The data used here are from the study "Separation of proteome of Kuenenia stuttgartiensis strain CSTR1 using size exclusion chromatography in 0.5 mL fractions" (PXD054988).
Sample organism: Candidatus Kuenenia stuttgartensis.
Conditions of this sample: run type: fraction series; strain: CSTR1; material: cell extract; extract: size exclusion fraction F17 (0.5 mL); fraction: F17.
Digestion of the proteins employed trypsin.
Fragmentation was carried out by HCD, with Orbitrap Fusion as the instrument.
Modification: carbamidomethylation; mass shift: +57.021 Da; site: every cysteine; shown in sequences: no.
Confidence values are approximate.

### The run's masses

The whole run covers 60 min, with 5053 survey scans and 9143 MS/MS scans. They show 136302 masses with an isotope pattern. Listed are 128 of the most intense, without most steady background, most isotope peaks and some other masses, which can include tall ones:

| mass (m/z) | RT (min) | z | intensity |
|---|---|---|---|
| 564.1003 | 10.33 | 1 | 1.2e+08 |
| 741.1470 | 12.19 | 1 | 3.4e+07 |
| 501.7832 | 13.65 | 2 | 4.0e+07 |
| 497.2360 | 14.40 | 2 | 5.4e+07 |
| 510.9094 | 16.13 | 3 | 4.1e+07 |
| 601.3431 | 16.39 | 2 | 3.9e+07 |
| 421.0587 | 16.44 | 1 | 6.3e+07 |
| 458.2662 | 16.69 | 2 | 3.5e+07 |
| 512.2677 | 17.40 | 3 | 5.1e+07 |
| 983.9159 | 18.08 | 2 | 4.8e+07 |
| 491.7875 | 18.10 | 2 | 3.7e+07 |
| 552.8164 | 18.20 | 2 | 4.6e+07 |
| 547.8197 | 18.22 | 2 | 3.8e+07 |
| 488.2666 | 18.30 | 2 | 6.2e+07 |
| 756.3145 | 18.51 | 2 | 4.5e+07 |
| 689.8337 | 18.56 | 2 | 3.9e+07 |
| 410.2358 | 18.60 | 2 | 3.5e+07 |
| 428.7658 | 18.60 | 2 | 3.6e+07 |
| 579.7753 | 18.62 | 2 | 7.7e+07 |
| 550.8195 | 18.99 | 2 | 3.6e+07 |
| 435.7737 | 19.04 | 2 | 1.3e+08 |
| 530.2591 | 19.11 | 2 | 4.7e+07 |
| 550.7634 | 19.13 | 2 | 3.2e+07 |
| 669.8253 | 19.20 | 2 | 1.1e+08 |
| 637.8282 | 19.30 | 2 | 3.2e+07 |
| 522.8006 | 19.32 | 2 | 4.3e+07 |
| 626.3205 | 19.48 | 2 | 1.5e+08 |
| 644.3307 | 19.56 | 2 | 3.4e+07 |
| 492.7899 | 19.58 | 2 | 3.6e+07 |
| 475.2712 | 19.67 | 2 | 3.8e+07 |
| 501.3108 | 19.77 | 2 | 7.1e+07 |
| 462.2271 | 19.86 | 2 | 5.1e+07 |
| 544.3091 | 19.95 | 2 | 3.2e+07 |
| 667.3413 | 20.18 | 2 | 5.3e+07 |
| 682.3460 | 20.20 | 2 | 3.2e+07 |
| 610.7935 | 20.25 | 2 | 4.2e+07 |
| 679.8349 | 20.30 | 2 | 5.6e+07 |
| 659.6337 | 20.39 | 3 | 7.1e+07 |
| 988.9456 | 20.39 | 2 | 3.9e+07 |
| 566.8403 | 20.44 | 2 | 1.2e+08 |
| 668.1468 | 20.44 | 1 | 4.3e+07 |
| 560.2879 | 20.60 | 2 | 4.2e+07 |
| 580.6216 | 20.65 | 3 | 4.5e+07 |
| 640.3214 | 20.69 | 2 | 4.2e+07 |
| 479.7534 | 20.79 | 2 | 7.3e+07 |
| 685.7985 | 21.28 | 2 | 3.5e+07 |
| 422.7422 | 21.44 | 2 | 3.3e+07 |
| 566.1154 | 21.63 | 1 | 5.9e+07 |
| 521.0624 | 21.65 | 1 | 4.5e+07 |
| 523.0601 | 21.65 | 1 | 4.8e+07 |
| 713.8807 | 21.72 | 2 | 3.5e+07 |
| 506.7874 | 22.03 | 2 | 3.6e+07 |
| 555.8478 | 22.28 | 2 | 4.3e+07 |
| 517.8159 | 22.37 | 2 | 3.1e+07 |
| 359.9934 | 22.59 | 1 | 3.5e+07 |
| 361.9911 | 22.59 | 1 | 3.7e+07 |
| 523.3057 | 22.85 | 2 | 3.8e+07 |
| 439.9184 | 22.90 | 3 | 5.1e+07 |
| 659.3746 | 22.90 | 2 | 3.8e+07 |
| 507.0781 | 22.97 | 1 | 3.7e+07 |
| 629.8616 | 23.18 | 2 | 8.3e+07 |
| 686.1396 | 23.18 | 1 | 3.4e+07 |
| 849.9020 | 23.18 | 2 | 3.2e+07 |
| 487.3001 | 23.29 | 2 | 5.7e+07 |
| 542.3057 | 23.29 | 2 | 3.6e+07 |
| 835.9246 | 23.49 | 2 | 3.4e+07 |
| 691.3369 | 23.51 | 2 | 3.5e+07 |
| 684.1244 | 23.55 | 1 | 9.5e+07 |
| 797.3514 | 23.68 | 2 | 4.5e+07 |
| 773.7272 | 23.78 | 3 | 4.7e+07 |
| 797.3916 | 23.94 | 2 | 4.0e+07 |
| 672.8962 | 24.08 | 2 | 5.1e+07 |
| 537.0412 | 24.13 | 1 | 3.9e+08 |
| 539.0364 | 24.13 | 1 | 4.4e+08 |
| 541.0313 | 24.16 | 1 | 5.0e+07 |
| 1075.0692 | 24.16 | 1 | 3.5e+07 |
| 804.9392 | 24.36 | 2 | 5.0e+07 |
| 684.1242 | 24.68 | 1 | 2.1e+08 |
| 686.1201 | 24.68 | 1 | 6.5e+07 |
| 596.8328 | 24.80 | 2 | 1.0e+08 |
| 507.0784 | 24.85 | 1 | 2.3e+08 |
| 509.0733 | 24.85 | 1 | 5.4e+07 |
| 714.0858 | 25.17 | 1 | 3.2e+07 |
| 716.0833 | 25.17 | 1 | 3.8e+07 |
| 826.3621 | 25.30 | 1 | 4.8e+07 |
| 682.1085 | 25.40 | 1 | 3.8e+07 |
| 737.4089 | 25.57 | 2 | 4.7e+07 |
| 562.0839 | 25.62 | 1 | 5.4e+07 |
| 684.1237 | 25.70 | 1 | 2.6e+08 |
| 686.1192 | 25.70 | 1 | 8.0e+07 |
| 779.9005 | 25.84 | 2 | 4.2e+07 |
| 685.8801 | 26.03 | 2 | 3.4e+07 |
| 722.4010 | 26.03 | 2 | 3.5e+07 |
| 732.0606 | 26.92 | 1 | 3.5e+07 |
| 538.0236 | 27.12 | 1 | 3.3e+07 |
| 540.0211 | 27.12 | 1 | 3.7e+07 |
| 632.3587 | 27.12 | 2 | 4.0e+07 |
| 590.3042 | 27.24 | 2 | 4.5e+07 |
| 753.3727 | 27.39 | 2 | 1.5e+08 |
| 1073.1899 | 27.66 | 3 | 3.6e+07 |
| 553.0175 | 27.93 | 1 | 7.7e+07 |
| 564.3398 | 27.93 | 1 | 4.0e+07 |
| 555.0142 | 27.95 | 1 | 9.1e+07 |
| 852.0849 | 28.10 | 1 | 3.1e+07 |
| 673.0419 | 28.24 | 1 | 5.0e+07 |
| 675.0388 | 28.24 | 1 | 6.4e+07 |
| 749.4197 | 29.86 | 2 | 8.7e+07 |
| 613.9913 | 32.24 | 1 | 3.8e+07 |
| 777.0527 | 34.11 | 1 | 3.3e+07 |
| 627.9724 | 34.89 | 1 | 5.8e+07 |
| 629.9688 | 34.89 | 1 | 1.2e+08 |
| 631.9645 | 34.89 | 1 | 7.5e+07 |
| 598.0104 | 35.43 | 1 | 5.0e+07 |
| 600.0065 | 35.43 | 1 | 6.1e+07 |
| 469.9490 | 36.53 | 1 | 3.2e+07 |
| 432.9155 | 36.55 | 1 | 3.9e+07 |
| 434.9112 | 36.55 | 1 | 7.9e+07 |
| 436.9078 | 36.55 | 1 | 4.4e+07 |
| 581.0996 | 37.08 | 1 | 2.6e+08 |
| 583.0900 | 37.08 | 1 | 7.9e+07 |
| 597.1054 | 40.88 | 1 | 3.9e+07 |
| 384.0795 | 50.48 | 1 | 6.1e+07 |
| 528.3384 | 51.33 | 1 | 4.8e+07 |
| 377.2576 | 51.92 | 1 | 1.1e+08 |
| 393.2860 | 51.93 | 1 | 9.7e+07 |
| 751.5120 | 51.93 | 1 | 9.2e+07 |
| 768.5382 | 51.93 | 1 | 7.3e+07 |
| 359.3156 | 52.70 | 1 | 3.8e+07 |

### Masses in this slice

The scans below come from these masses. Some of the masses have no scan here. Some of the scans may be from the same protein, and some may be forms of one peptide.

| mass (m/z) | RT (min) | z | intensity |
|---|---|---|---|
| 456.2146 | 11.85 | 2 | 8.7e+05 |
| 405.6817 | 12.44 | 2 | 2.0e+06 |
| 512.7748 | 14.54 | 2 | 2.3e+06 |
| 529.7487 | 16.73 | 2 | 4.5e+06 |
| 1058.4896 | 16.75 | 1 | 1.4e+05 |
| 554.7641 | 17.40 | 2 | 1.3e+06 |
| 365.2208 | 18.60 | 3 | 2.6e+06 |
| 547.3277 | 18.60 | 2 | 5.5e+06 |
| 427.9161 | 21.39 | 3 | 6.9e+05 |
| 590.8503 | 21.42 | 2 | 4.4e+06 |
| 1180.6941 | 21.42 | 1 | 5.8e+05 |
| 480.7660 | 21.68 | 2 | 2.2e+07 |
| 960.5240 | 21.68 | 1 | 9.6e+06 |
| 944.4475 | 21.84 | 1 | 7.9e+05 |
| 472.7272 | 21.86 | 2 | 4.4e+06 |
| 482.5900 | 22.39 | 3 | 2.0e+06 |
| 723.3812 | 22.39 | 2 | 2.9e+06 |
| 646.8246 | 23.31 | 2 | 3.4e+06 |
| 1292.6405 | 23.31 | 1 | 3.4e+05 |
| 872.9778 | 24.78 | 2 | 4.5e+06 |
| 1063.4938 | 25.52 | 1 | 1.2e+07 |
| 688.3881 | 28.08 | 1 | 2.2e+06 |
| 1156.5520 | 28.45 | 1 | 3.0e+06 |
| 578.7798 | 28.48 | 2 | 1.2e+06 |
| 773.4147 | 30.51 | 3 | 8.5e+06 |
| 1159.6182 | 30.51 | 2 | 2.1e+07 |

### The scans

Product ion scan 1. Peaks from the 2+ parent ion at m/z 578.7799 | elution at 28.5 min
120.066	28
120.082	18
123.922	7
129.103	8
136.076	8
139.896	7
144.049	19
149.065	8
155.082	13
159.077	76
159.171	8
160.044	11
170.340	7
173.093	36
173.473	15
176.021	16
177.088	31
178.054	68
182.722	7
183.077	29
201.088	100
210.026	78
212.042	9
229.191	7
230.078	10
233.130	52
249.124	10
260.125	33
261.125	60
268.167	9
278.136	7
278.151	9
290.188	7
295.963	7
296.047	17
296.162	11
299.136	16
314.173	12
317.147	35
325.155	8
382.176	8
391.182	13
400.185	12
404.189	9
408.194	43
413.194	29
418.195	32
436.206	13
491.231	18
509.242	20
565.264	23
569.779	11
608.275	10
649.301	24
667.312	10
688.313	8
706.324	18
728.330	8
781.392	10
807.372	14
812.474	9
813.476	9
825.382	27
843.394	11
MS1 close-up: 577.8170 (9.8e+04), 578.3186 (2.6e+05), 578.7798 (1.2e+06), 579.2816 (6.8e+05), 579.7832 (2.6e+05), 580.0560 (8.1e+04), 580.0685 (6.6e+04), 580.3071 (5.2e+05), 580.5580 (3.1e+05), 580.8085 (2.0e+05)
Top hit: EALPYFTGTGT
Confidence in the match: 99%
Source protein: Similar to NADH oxidase (kustd1906, Q1PZY3, Kuenenia stuttgartiensis)
Assigned peaks:
120.066 y(1)+
120.082 F immonium
136.076 Y immonium
159.077 y(2)-H2O+
173.093 a(2)+
177.088 y(2)+
183.077 b(2)-H2O+
201.088 b(2)+
233.130 internal PY-CO
249.124 internal FT
260.125 y(3)-H2O+
261.125 internal PY
278.136 y(3)+
296.162 b(3)-H2O+
314.173 b(3)+
317.147 y(4)-H2O+
408.194 internal PYF
418.195 y(5)-H2O+
436.206 y(5)+
509.242 internal PYFT
565.264 y(6)-H2O+
569.779 prec-H2O++
667.312 internal PYFTGT
728.330 y(7)-H2O+
825.382 y(8)-H2O+
843.394 y(8)+

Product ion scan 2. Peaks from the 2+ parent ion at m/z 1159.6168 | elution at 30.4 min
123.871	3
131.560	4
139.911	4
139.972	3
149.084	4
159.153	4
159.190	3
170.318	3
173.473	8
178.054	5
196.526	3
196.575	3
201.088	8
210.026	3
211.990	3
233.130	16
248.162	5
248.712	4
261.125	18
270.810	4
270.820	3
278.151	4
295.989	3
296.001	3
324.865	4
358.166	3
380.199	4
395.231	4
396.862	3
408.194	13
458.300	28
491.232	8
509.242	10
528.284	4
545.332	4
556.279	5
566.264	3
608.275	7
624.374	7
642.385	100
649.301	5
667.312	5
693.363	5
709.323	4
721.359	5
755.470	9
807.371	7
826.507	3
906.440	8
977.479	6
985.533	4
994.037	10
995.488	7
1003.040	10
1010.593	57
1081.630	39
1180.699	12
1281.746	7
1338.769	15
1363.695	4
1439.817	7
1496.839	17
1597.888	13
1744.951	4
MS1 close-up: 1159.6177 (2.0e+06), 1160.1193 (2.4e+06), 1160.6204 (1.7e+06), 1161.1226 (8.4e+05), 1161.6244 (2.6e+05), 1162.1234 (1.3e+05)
Relative to scan 1, this peptide measures about 1161.67 Da heavier. The peaks in common include scan 1's b(2)+. Moved by the same mass: that scan's y(1)+ to 1281.746 (y(13)+ here), y(2)+ to 1338.769 (y(14)+ here), y(3)+ to 1439.817 (y(15)+ here), y(5)+ to 1597.888 (y(17)+ here).
Top hit: EALPYFTGTGTVAPSAIPSPLTK
Confidence in the match: 99%
Source protein: Similar to NADH oxidase (kustd1906, Q1PZY3, Kuenenia stuttgartiensis)
Assigned peaks:
201.088 b(2)+
233.130 internal PY-CO
248.162 y(2)+
261.125 internal PY
395.231 internal IPSP
408.194 internal PYF
458.300 y(4)+
509.242 internal PYFT
545.332 y(5)+
556.279 b(5)-H2O+
566.264 internal PYFTG
624.374 y(6)-H2O+
642.385 y(6)+
667.312 internal PYFTGT
693.363 a(6)+
721.359 b(6)+
755.470 y(7)+
826.507 y(8)+
994.037 y(20)-H2O++
1003.040 y(20)++
1010.593 y(10)+
1081.630 y(11)+
1180.699 y(12)+
1281.746 y(13)+
1338.769 y(14)+
1439.817 y(15)+
1496.839 y(16)+
1597.888 y(17)+
1744.951 y(18)+

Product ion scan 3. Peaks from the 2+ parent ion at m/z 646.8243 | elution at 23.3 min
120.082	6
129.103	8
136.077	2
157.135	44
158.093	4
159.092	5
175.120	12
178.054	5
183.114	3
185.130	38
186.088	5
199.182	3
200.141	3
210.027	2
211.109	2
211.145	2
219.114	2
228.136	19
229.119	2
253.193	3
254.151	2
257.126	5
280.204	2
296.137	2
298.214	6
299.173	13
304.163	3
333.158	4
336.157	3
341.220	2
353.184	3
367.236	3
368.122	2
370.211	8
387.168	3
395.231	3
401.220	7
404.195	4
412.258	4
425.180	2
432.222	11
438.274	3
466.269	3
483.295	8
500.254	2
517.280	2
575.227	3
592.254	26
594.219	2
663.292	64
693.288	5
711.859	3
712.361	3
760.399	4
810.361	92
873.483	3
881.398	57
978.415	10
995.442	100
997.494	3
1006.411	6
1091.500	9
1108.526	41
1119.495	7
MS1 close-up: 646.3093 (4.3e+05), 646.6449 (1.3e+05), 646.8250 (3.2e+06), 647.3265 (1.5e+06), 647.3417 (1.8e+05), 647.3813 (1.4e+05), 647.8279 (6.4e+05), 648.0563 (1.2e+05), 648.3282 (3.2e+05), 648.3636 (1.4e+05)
Top hit: AIINAFACGAER
Confidence in the match: 99%
Source protein: Similar to NADH oxidase (kustd1906, Q1PZY3, Kuenenia stuttgartiensis)
Assigned peaks:
120.082 F immonium
157.135 a(2)+
158.093 y(1)-NH3+
175.120 y(1)+
185.130 b(2)+
186.088 internal NA
200.141 internal IN-CO
219.114 internal AF
228.136 internal IN
280.204 b(3)-H2O+
298.214 b(3)+
299.173 internal INA
304.163 y(2)+
333.158 internal NAF
341.220 internal IIN
395.231 b(4)-NH3+
404.195 internal NAFA
412.258 b(4)+
432.222 y(4)+
466.269 b(5)-NH3+
483.295 b(5)+
575.227 y(5)-NH3+
592.254 y(5)+
663.292 y(6)+
810.361 y(7)+
881.398 y(8)+
978.415 y(9)-NH3+
995.442 y(9)+
1091.500 y(10)-NH3+
1108.526 y(10)+
Probably mixed in: HDDPEVWNAIQEEAKR, 3+, precursor 646.31. Ions: b(3)+ 368.122, b(5)+ 594.219, b(6)+ 693.288, y(6)+ 760.399, y(7)+ 873.483

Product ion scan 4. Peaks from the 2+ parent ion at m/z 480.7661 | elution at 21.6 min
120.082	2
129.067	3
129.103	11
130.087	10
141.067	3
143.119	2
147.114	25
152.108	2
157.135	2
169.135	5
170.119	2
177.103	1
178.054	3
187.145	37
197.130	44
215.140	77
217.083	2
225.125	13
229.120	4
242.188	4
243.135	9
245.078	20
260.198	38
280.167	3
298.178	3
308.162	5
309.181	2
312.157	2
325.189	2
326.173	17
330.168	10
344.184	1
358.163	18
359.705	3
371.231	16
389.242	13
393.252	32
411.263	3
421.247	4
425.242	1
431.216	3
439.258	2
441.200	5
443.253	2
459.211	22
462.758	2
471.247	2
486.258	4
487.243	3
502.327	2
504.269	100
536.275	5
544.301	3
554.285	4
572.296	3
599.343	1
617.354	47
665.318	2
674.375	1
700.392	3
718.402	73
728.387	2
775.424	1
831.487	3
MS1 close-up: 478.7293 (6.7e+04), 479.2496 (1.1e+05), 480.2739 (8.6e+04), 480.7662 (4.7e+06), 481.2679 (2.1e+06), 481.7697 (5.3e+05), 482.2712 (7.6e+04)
Top hit: ELTIDEIK
Confidence in the match: 99%
Source protein: Similar to NADH oxidase (kustd1906, Q1PZY3, Kuenenia stuttgartiensis)
Assigned peaks:
129.103 y(1)-H2O+
130.087 y(1)-NH3+
147.114 y(1)+
215.140 a(2)+
217.083 internal DE-CO
225.125 b(2)-H2O+
229.120 internal ID
242.188 y(2)-H2O+
243.135 b(2)+
245.078 internal DE
260.198 y(2)+
309.181 y(5)++
312.157 internal TID-H2O
326.173 b(3)-H2O+
330.168 internal TID
344.184 b(3)+
358.163 internal IDE
359.705 y(6)++
371.231 y(3)-H2O+
389.242 y(3)+
439.258 b(4)-H2O+
443.253 internal LTID
459.211 internal TIDE
471.247 internal IDEI
486.258 y(4)-H2O+
487.243 y(4)-NH3+
504.269 y(4)+
544.301 a(5)+
554.285 b(5)-H2O+
572.296 b(5)+
599.343 y(5)-H2O+
617.354 y(5)+
700.392 y(6)-H2O+
718.402 y(6)+
831.487 y(7)+

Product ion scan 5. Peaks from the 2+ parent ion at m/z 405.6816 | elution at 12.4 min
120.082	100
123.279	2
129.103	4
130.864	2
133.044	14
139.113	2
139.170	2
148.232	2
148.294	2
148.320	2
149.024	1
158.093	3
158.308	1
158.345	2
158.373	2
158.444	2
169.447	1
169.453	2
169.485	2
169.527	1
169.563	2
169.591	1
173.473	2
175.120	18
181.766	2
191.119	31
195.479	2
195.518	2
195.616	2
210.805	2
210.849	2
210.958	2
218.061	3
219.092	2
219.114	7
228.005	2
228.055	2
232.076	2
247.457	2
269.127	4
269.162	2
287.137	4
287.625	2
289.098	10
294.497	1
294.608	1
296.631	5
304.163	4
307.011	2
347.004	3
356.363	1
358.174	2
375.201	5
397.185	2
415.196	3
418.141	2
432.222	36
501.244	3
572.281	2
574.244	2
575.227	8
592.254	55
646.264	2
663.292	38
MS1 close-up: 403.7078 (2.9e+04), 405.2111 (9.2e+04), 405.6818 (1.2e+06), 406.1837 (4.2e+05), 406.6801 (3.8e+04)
Compared with scan 3, the neutral mass is about 482.29 Da lighter. Shared peaks include that scan's y(1)+, y(2)+, y(4)+, y(5)+ and y(6)+.
Top hit: FACGAER
Confidence in the match: 99%
Source protein: Similar to NADH oxidase (kustd1906, Q1PZY3, Kuenenia stuttgartiensis)
Assigned peaks:
120.082 F immonium
133.044 C(cam) immonium
158.093 y(1)-NH3+
175.120 y(1)+
191.119 a(2)+
218.061 internal CG
219.114 b(2)+
232.076 internal AC
287.137 y(2)-NH3+
287.625 y(5)-H2O++
289.098 internal ACG
296.631 y(5)++
304.163 y(2)+
358.174 y(3)-NH3+
375.201 y(3)+
415.196 y(4)-NH3+
418.141 internal CGAE
432.222 y(4)+
574.244 y(5)-H2O+
575.227 y(5)-NH3+
592.254 y(5)+
646.264 y(6)-NH3+
663.292 y(6)+

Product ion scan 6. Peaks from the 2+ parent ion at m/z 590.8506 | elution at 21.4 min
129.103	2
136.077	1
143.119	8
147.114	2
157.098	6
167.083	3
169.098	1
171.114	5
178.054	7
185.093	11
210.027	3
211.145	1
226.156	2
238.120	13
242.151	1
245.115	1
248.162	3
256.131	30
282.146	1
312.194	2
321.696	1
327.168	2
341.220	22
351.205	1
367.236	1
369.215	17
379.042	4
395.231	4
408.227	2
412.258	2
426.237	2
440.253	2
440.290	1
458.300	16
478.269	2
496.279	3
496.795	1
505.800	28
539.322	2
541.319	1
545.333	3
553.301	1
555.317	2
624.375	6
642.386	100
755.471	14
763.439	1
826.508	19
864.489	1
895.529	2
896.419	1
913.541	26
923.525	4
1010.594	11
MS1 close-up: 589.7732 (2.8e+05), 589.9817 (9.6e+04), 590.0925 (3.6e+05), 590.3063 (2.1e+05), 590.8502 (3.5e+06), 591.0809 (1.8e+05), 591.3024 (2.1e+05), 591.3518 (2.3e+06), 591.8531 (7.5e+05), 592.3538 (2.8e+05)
Against scan 2, the neutral mass is about 1137.53 Da lighter. Recurring here: scan 2's y(2)+, y(4)+, y(5)+, y(6)+, y(7)+, y(8)+ and y(10)+.
Top hit: VAPSAIPSPLTK
Confidence in the match: 99%
Source protein: Similar to NADH oxidase (kustd1906, Q1PZY3, Kuenenia stuttgartiensis)
Assigned peaks:
129.103 y(1)-H2O+
143.119 a(2)+
147.114 y(1)+
157.098 internal PS-CO
167.083 internal PS-H2O
169.098 internal AP
171.114 b(2)+
185.093 internal PS
211.145 internal IP
238.120 internal APS-H2O
248.162 y(2)+
256.131 internal APS
282.146 internal PSP
312.194 internal PLT
321.696 y(6)++
327.168 internal APSA
369.215 internal PSAI
395.231 internal IPSP
408.227 b(5)-H2O+
426.237 b(5)+
440.290 y(4)-H2O+
458.300 y(4)+
496.279 internal PSPLT
496.795 y(10)-H2O++
505.800 y(10)++
539.322 b(6)+
541.319 y(11)++
545.333 y(5)+
553.301 internal PSAIPS
624.375 y(6)-H2O+
642.386 y(6)+
755.471 y(7)+
826.508 y(8)+
895.529 y(9)-H2O+
913.541 y(9)+
1010.594 y(10)+

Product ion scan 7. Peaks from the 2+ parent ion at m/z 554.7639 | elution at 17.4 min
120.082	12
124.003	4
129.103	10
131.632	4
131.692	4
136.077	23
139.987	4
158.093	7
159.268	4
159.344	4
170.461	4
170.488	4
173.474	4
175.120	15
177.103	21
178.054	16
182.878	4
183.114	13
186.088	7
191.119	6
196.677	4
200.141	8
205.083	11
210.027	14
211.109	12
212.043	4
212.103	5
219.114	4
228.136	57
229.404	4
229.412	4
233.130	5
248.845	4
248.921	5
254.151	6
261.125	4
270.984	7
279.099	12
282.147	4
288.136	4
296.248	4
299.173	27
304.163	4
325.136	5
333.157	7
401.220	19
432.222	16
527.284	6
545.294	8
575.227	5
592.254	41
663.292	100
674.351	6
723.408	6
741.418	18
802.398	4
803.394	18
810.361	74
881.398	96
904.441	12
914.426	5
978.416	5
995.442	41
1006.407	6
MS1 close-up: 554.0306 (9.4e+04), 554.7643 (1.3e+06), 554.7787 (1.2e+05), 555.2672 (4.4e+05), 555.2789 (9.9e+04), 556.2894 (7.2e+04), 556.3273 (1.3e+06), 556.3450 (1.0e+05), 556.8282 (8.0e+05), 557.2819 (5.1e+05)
Compared with scan 3, this peptide measures about 184.12 Da lighter. The peaks in common include scan 3's y(1)+, y(2)+, y(4)+, y(5)+, y(6)+, y(7)+, y(8)+ and y(9)+. Moved by the same mass: that scan's b(4)+ to 228.136 (b(2)+ here), b(5)+ to 299.173 (b(3)+ here).
Top hit: INAFACGAER
Confidence in the match: 99%
Source protein: Similar to NADH oxidase (kustd1906, Q1PZY3, Kuenenia stuttgartiensis)
Assigned peaks:
120.082 F immonium
158.093 y(1)-NH3+
175.120 y(1)+
186.088 internal NA
191.119 internal AF-CO
200.141 a(2)+
211.109 b(2)-NH3+
219.114 internal AF
228.136 b(2)+
282.147 b(3)-NH3+
299.173 b(3)+
304.163 y(2)+
333.157 internal NAF
432.222 y(4)+
575.227 y(5)-NH3+
592.254 y(5)+
663.292 y(6)+
810.361 y(7)+
881.398 y(8)+
978.416 y(9)-NH3+
995.442 y(9)+

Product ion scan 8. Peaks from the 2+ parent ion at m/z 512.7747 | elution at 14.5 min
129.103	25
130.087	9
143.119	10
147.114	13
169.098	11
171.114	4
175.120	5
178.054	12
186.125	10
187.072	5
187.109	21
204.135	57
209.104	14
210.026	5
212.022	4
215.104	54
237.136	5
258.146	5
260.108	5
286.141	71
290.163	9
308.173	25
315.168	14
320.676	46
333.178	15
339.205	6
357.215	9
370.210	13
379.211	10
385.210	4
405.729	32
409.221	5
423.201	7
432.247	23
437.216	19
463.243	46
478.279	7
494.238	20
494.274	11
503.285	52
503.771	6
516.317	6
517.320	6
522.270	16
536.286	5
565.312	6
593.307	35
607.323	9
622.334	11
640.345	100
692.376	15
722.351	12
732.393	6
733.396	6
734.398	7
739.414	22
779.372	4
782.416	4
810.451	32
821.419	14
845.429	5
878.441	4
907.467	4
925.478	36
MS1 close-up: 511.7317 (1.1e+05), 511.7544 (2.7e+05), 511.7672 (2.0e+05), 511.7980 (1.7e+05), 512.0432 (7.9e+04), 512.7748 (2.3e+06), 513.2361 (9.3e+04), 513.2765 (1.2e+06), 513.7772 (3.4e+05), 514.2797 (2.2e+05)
Top hit: VDAVHAVEGK
Confidence in the match: 99%
Source protein: Similar to NADH oxidase (kustd1906, Q1PZY3, Kuenenia stuttgartiensis)
Assigned peaks:
129.103 y(1)-H2O+
130.087 y(1)-NH3+
143.119 internal AV-CO
147.114 y(1)+
171.114 internal AV
186.125 y(2)-H2O+
187.072 internal DA
187.109 a(2)+
204.135 y(2)+
209.104 internal HA
215.104 b(2)+
237.136 internal VH
258.146 a(3)+
286.141 b(3)+
308.173 internal AVH
315.168 y(3)-H2O+
320.676 y(6)++
333.178 y(3)+
357.215 a(4)+
370.210 y(7)++
379.211 internal AVHA
385.210 b(4)+
405.729 y(8)++
423.201 internal DAVH
432.247 y(4)+
437.216 internal HAVE
463.243 y(9)++
494.274 a(5)+
503.285 y(5)+
503.771 prec-H2O++
522.270 b(5)+
565.312 a(6)+
593.307 b(6)+
622.334 y(6)-H2O+
640.345 y(6)+
692.376 b(7)+
739.414 y(7)+
810.451 y(8)+
821.419 b(8)+
878.441 b(9)+
907.467 y(9)-H2O+
925.478 y(9)+

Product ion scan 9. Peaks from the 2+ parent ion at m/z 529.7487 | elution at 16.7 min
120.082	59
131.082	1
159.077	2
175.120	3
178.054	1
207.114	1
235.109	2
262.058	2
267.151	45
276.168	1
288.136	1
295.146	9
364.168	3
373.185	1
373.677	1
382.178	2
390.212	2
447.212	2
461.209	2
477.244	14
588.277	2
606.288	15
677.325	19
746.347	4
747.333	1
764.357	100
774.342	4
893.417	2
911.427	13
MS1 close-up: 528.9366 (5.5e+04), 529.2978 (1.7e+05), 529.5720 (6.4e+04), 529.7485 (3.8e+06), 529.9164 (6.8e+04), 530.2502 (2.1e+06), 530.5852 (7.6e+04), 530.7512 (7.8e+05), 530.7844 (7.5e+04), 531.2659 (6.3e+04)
Top hit: FFSAESNTR
Confidence in the match: 99%
Source protein: Similar to NADH oxidase (kustd1906, Q1PZY3, Kuenenia stuttgartiensis)
Assigned peaks:
120.082 F immonium
131.082 internal SA-CO
159.077 internal SA
175.120 y(1)+
207.114 internal FS-CO
235.109 internal FS
267.151 a(2)+
276.168 y(2)+
295.146 b(2)+
364.168 b(3)-H2O+
373.185 y(3)-NH3+
373.677 y(7)-H2O++
382.178 b(3)+
390.212 y(3)+
447.212 y(8)-H2O++
477.244 y(4)+
588.277 y(5)-H2O+
606.288 y(5)+
677.325 y(6)+
746.347 y(7)-H2O+
747.333 y(7)-NH3+
764.357 y(7)+
893.417 y(8)-H2O+
911.427 y(8)+

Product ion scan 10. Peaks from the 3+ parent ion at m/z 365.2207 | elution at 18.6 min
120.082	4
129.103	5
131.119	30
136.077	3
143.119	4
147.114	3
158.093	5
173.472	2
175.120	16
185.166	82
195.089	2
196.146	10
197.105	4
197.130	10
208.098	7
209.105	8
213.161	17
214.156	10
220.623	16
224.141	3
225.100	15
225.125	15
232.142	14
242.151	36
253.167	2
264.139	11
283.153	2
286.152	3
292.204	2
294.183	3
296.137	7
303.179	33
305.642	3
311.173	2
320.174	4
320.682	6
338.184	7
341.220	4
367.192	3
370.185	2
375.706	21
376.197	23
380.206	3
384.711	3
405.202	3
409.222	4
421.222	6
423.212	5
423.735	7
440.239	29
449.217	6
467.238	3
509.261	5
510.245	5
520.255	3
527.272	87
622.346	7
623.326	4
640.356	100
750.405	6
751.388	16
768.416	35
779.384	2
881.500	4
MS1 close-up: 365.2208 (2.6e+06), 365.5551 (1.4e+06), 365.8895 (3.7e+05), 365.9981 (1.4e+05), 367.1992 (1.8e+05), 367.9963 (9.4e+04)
Top hit: IVLQLSHAGR
Confidence in the match: 99%
Source protein: Similar to NADH oxidase (kustd1906, Q1PZY3, Kuenenia stuttgartiensis)
Assigned peaks:
158.093 y(1)-NH3+
175.120 y(1)+
185.166 a(2)+
197.105 internal SH-CO
209.105 internal HA
213.161 b(2)+
214.156 internal LQ-CO
220.623 y(4)++
225.100 internal SH
232.142 y(2)+
242.151 internal LQ
264.139 y(5)++
286.152 y(3)-NH3+
296.137 internal SHA
303.179 y(3)+
320.174 internal LSH-H2O
320.682 y(6)++
338.184 internal LSH
341.220 internal VLQ
375.706 y(7)-H2O++
376.197 y(7)-NH3++
384.711 y(7)++
409.222 internal LSHA
423.212 y(4)-NH3+
440.239 y(4)+
509.261 y(5)-H2O+
510.245 y(5)-NH3+
527.272 y(5)+
622.346 y(6)-H2O+
623.326 y(6)-NH3+
640.356 y(6)+
750.405 y(7)-H2O+
751.388 y(7)-NH3+
768.416 y(7)+
881.500 y(8)+

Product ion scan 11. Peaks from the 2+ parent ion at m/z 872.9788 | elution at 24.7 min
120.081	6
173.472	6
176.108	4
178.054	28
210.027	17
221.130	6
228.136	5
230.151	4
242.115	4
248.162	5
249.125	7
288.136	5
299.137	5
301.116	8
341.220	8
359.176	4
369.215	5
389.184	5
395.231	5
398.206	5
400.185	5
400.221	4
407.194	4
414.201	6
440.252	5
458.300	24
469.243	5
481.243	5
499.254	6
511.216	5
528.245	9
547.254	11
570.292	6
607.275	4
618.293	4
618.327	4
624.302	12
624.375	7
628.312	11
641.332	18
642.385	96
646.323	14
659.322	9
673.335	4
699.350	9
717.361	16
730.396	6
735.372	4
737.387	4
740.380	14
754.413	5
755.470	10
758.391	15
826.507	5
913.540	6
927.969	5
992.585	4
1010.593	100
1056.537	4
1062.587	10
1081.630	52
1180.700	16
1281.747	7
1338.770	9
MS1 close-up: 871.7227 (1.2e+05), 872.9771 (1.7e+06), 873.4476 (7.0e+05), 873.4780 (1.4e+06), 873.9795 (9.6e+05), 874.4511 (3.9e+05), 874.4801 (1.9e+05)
Compared with scan 6, the neutral mass is about 564.26 Da heavier. The peaks in common include that scan's y(2)+, y(4)+, y(6)+, y(7)+, y(8)+, y(9)+ and y(10)+. Shifted by that mass: that scan's b(2)+ to 735.372 (b(8)+ here).
Top hit: FTGTGTVAPSAIPSPLTK
Confidence in the match: 99%
Source protein: Similar to NADH oxidase (kustd1906, Q1PZY3, Kuenenia stuttgartiensis)
Assigned peaks:
120.081 F immonium
221.130 a(2)+
230.151 y(2)-H2O+
248.162 y(2)+
249.125 b(2)+
288.136 b(3)-H2O+
369.215 internal TVAP
389.184 b(4)-H2O+
395.231 internal IPSP
407.194 b(4)+
458.300 y(4)+
547.254 b(6)-H2O+
624.375 y(6)-H2O+
642.385 y(6)+
646.323 b(7)-H2O+
717.361 b(8)-H2O+
735.372 b(8)+
755.470 y(7)+
826.507 y(8)+
913.540 y(9)+
992.585 y(10)-H2O+
1010.593 y(10)+
1081.630 y(11)+
1180.700 y(12)+
1281.747 y(13)+
1338.770 y(14)+

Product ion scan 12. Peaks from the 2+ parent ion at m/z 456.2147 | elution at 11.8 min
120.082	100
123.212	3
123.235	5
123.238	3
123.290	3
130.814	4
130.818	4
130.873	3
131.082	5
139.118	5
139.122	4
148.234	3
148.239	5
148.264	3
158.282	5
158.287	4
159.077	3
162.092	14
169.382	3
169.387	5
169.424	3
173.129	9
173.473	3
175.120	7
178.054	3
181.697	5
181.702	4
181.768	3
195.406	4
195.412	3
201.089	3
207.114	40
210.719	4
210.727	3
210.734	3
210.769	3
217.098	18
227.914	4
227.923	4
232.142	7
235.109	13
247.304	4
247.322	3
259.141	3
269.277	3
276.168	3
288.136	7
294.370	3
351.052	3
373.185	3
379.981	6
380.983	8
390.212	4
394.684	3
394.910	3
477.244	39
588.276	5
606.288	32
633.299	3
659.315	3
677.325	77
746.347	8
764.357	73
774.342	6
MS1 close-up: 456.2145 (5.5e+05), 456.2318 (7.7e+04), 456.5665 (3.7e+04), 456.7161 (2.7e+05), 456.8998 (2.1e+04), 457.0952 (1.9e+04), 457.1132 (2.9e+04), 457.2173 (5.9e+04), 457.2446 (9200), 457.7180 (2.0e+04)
Relative to scan 9, this peptide measures about 147.07 Da lighter. Recurring here: scan 9's y(1)+, y(2)+, y(3)+, y(4)+, y(5)+, y(6)+ and y(7)+. Moved by the same mass: scan 9's b(3)+ to 235.109 (b(2)+ here).
Top hit: FSAESNTR
Confidence in the match: 99%
Source protein: Similar to NADH oxidase (kustd1906, Q1PZY3, Kuenenia stuttgartiensis)
Assigned peaks:
120.082 F immonium
131.082 internal SA-CO
159.077 internal SA
175.120 y(1)+
201.089 internal AE
207.114 a(2)+
217.098 b(2)-H2O+
235.109 b(2)+
259.141 y(2)-NH3+
276.168 y(2)+
288.136 b(3)-H2O+
373.185 y(3)-NH3+
390.212 y(3)+
477.244 y(4)+
588.276 y(5)-H2O+
606.288 y(5)+
659.315 y(6)-H2O+
677.325 y(6)+
746.347 y(7)-H2O+
764.357 y(7)+

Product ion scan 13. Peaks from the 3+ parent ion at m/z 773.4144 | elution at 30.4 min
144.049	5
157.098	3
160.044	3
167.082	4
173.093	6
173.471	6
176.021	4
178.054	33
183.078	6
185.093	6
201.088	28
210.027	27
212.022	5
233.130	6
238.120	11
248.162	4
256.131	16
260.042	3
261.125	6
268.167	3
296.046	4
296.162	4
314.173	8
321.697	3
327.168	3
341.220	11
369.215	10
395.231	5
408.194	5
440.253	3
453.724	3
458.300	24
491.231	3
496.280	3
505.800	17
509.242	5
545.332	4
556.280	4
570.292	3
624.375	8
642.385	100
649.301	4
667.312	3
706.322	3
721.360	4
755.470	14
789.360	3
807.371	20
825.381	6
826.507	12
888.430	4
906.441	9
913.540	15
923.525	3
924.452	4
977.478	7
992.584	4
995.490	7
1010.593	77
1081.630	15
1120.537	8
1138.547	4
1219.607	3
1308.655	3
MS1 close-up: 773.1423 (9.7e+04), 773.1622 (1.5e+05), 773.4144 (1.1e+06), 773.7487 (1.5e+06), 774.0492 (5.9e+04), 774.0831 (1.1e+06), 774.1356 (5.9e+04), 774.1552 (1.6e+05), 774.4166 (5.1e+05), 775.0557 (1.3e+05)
The same neutral mass as scan 2, at another charge and at about the same time. Shared peaks include scan 2's y(2)+, y(4)+, y(5)+, y(6)+, y(7)+, y(8)+, y(10)+ and y(11)+.
Top hit: EALPYFTGTGTVAPSAIPSPLTK
Confidence in the match: 99%
Source protein: Similar to NADH oxidase (kustd1906, Q1PZY3, Kuenenia stuttgartiensis)
Assigned peaks:
157.098 internal PS-CO
167.082 internal PS-H2O
173.093 a(2)+
183.078 b(2)-H2O+
185.093 internal PS
201.088 b(2)+
233.130 internal PY-CO
238.120 internal APS-H2O
248.162 y(2)+
256.131 internal APS
261.125 internal PY
268.167 internal VAP
296.162 b(3)-H2O+
314.173 b(3)+
321.697 y(6)++
327.168 internal APSA
369.215 internal TVAP
395.231 internal IPSP
408.194 internal PYF
458.300 y(4)+
496.280 internal PSPLT
505.800 y(10)++
509.242 internal PYFT
545.332 y(5)+
556.280 b(5)-H2O+
624.375 y(6)-H2O+
642.385 y(6)+
667.312 internal PYFTGT
721.360 b(6)+
755.470 y(7)+
826.507 y(8)+
913.540 y(9)+
992.584 y(10)-H2O+
1010.593 y(10)+
1081.630 y(11)+
1120.537 b(11)-H2O+
1138.547 b(11)+
1219.607 b(12)-H2O+
1308.655 b(13)+

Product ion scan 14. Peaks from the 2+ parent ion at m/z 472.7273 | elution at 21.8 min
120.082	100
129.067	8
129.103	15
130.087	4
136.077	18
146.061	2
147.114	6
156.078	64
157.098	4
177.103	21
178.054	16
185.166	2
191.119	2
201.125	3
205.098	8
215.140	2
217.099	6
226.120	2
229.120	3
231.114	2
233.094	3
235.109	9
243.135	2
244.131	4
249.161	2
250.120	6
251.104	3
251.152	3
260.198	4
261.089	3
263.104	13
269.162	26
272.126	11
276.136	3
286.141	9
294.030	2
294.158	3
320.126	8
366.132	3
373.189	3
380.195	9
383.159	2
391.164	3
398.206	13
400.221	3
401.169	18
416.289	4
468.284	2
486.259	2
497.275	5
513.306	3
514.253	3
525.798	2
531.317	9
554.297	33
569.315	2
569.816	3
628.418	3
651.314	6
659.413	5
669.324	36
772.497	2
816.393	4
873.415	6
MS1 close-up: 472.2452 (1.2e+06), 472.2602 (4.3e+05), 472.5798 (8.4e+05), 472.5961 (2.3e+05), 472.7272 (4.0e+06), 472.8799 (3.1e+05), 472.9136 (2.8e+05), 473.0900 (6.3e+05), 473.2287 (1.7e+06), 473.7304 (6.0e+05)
Top hit: AGFDGVEIH
Confidence in the match: 99%
Source protein: Similar to NADH oxidase (kustd1906, Q1PZY3, Kuenenia stuttgartiensis)
Assigned peaks:
120.082 F immonium
129.067 b(2)+
129.103 internal GV-CO
156.078 y(1)+
157.098 internal GV
177.103 internal GF-CO
201.125 internal VE-CO
205.098 internal GF
215.140 internal EI-CO
229.120 internal VE
235.109 internal FD-CO
243.135 internal EI
251.152 y(2)-H2O+
263.104 internal FD
269.162 y(2)+
272.126 internal DGV
276.136 b(3)+
286.141 internal GVE
320.126 internal GFD
380.195 y(3)-H2O+
391.164 b(4)+
398.206 y(3)+
401.169 internal DGVE
497.275 y(4)+
554.297 y(5)+
651.314 y(6)-H2O+
669.324 y(6)+
816.393 y(7)+
873.415 y(8)+

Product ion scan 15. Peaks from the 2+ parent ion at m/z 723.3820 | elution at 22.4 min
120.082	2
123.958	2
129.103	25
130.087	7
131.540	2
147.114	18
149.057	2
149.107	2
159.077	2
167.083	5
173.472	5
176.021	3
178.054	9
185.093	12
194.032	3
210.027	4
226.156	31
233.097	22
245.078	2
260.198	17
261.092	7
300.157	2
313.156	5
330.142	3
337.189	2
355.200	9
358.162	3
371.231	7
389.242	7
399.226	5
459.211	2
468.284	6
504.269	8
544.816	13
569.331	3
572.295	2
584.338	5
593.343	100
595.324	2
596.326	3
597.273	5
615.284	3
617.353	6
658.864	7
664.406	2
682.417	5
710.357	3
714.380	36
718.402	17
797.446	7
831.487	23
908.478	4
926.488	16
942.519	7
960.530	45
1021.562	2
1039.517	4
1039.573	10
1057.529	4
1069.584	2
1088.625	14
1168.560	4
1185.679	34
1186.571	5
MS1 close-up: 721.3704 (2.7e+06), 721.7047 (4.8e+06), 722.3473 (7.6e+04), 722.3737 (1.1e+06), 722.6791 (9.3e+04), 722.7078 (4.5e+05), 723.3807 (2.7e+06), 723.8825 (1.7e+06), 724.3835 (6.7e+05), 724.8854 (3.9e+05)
Compared with scan 4, this peptide measures about 485.23 Da heavier. Recurring here: that scan's y(1)+, y(2)+, y(3)+, y(4)+, y(5)+, y(6)+ and y(7)+. Moved by the same mass: scan 4's b(5)+ to 1057.529 (b(9)+ here).
Top hit: EMPKELTIDEIK
Confidence in the match: 99%
Source protein: Similar to NADH oxidase (kustd1906, Q1PZY3, Kuenenia stuttgartiensis)
Assigned peaks:
129.103 y(1)-H2O+
130.087 y(1)-NH3+
147.114 y(1)+
226.156 internal PK
233.097 a(2)+
245.078 internal DE
260.198 y(2)+
261.092 b(2)+
337.189 internal PKE-H2O
355.200 internal PKE
358.162 internal IDE
371.231 y(3)-H2O+
389.242 y(3)+
459.211 internal TIDE
468.284 internal PKEL
504.269 y(4)+
544.816 y(9)++
569.331 internal PKELT
584.338 y(10)-H2O++
593.343 y(10)++
597.273 b(5)-H2O+
615.284 b(5)+
617.353 y(5)+
658.864 y(11)++
682.417 internal PKELTI
710.357 b(6)-H2O+
714.380 prec-H2O++
718.402 y(6)+
831.487 y(7)+
942.519 y(8)-H2O+
960.530 y(8)+
1039.517 b(9)-H2O+
1057.529 b(9)+
1088.625 y(9)+
1168.560 b(10)-H2O+
1185.679 y(10)+
1186.571 b(10)+

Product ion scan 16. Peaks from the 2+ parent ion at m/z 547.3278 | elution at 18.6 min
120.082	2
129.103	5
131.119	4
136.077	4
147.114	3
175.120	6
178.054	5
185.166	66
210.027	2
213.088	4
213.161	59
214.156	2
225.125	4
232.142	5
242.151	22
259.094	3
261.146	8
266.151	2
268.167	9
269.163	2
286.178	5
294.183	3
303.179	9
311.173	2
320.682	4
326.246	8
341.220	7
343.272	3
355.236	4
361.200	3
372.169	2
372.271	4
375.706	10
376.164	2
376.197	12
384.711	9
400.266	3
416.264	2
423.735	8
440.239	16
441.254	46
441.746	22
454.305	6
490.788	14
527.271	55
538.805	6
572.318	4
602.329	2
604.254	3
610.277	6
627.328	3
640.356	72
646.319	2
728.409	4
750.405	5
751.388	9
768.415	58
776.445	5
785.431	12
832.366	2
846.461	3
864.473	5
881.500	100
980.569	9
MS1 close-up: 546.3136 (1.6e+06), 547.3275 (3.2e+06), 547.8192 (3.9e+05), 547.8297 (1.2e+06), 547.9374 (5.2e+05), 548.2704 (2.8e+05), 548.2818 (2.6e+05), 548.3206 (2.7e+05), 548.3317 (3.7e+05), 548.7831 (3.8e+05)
The same neutral mass as scan 10, at another charge and at about the same time. Shared peaks include that scan's y(3)+, y(4)+, y(5)+, y(6)+, y(6)++, y(7)+, y(7)++ and y(8)+.
Top hit: IVLQLSHAGR
Confidence in the match: 99%
Source protein: Similar to NADH oxidase (kustd1906, Q1PZY3, Kuenenia stuttgartiensis)
Assigned peaks:
175.120 y(1)+
185.166 a(2)+
213.161 b(2)+
214.156 internal LQ-CO
232.142 y(2)+
242.151 internal LQ
303.179 y(3)+
320.682 y(6)++
326.246 b(3)+
341.220 internal VLQ
355.236 internal LQL
375.706 y(7)-H2O++
376.197 y(7)-NH3++
384.711 y(7)++
440.239 y(4)+
441.254 y(8)++
454.305 b(4)+
490.788 y(9)++
527.271 y(5)+
640.356 y(6)+
750.405 y(7)-H2O+
751.388 y(7)-NH3+
768.415 y(7)+
864.473 y(8)-NH3+
881.500 y(8)+
980.569 y(9)+

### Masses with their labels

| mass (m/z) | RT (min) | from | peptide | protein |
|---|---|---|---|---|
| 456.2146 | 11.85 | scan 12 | FSAESNTR | Similar to NADH oxidase (Q1PZY3) |
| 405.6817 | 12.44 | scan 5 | FACGAER | Similar to NADH oxidase (Q1PZY3) |
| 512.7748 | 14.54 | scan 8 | VDAVHAVEGK | Similar to NADH oxidase (Q1PZY3) |
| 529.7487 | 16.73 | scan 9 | FFSAESNTR | Similar to NADH oxidase (Q1PZY3) |
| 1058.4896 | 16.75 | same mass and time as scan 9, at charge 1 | FFSAESNTR | Similar to NADH oxidase (Q1PZY3) |
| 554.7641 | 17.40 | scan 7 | INAFACGAER | Similar to NADH oxidase (Q1PZY3) |
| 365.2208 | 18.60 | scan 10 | IVLQLSHAGR | Similar to NADH oxidase (Q1PZY3) |
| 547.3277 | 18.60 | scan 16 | IVLQLSHAGR | Similar to NADH oxidase (Q1PZY3) |
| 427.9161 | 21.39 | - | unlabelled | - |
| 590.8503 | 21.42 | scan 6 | VAPSAIPSPLTK | Similar to NADH oxidase (Q1PZY3) |
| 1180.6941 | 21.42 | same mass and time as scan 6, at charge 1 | VAPSAIPSPLTK | Similar to NADH oxidase (Q1PZY3) |
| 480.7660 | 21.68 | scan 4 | ELTIDEIK | Similar to NADH oxidase (Q1PZY3) |
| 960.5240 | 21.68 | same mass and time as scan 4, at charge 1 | ELTIDEIK | Similar to NADH oxidase (Q1PZY3) |
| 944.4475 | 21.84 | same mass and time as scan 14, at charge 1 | AGFDGVEIH | Similar to NADH oxidase (Q1PZY3) |
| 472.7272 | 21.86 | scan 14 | AGFDGVEIH | Similar to NADH oxidase (Q1PZY3) |
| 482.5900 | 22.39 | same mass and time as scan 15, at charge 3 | EMPKELTIDEIK | Similar to NADH oxidase (Q1PZY3) |
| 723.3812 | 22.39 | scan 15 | EMPKELTIDEIK | Similar to NADH oxidase (Q1PZY3) |
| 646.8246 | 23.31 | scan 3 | AIINAFACGAER | Similar to NADH oxidase (Q1PZY3) |
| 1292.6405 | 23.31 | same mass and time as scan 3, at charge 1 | AIINAFACGAER | Similar to NADH oxidase (Q1PZY3) |
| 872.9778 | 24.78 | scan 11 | FTGTGTVAPSAIPSPLTK | Similar to NADH oxidase (Q1PZY3) |
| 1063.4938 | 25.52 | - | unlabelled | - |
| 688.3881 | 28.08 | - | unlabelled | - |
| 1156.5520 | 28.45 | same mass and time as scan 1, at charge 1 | EALPYFTGTGT | Similar to NADH oxidase (Q1PZY3) |
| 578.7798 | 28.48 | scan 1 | EALPYFTGTGT | Similar to NADH oxidase (Q1PZY3) |
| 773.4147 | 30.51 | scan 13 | EALPYFTGTGTVAPSAIPSPLTK | Similar to NADH oxidase (Q1PZY3) |
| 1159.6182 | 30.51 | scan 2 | EALPYFTGTGTVAPSAIPSPLTK | Similar to NADH oxidase (Q1PZY3) |

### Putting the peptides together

- Scans 1, 2, 3, 4, 5, 6, 7, 8, 9, 10, 11, 12, 13, 14, 15 and 16: 14 peptides of Similar to NADH oxidase (kustd1906, Q1PZY3, Kuenenia stuttgartiensis). These scans cover residues 108-174, 178-186 and 196-204 of its 659 residues.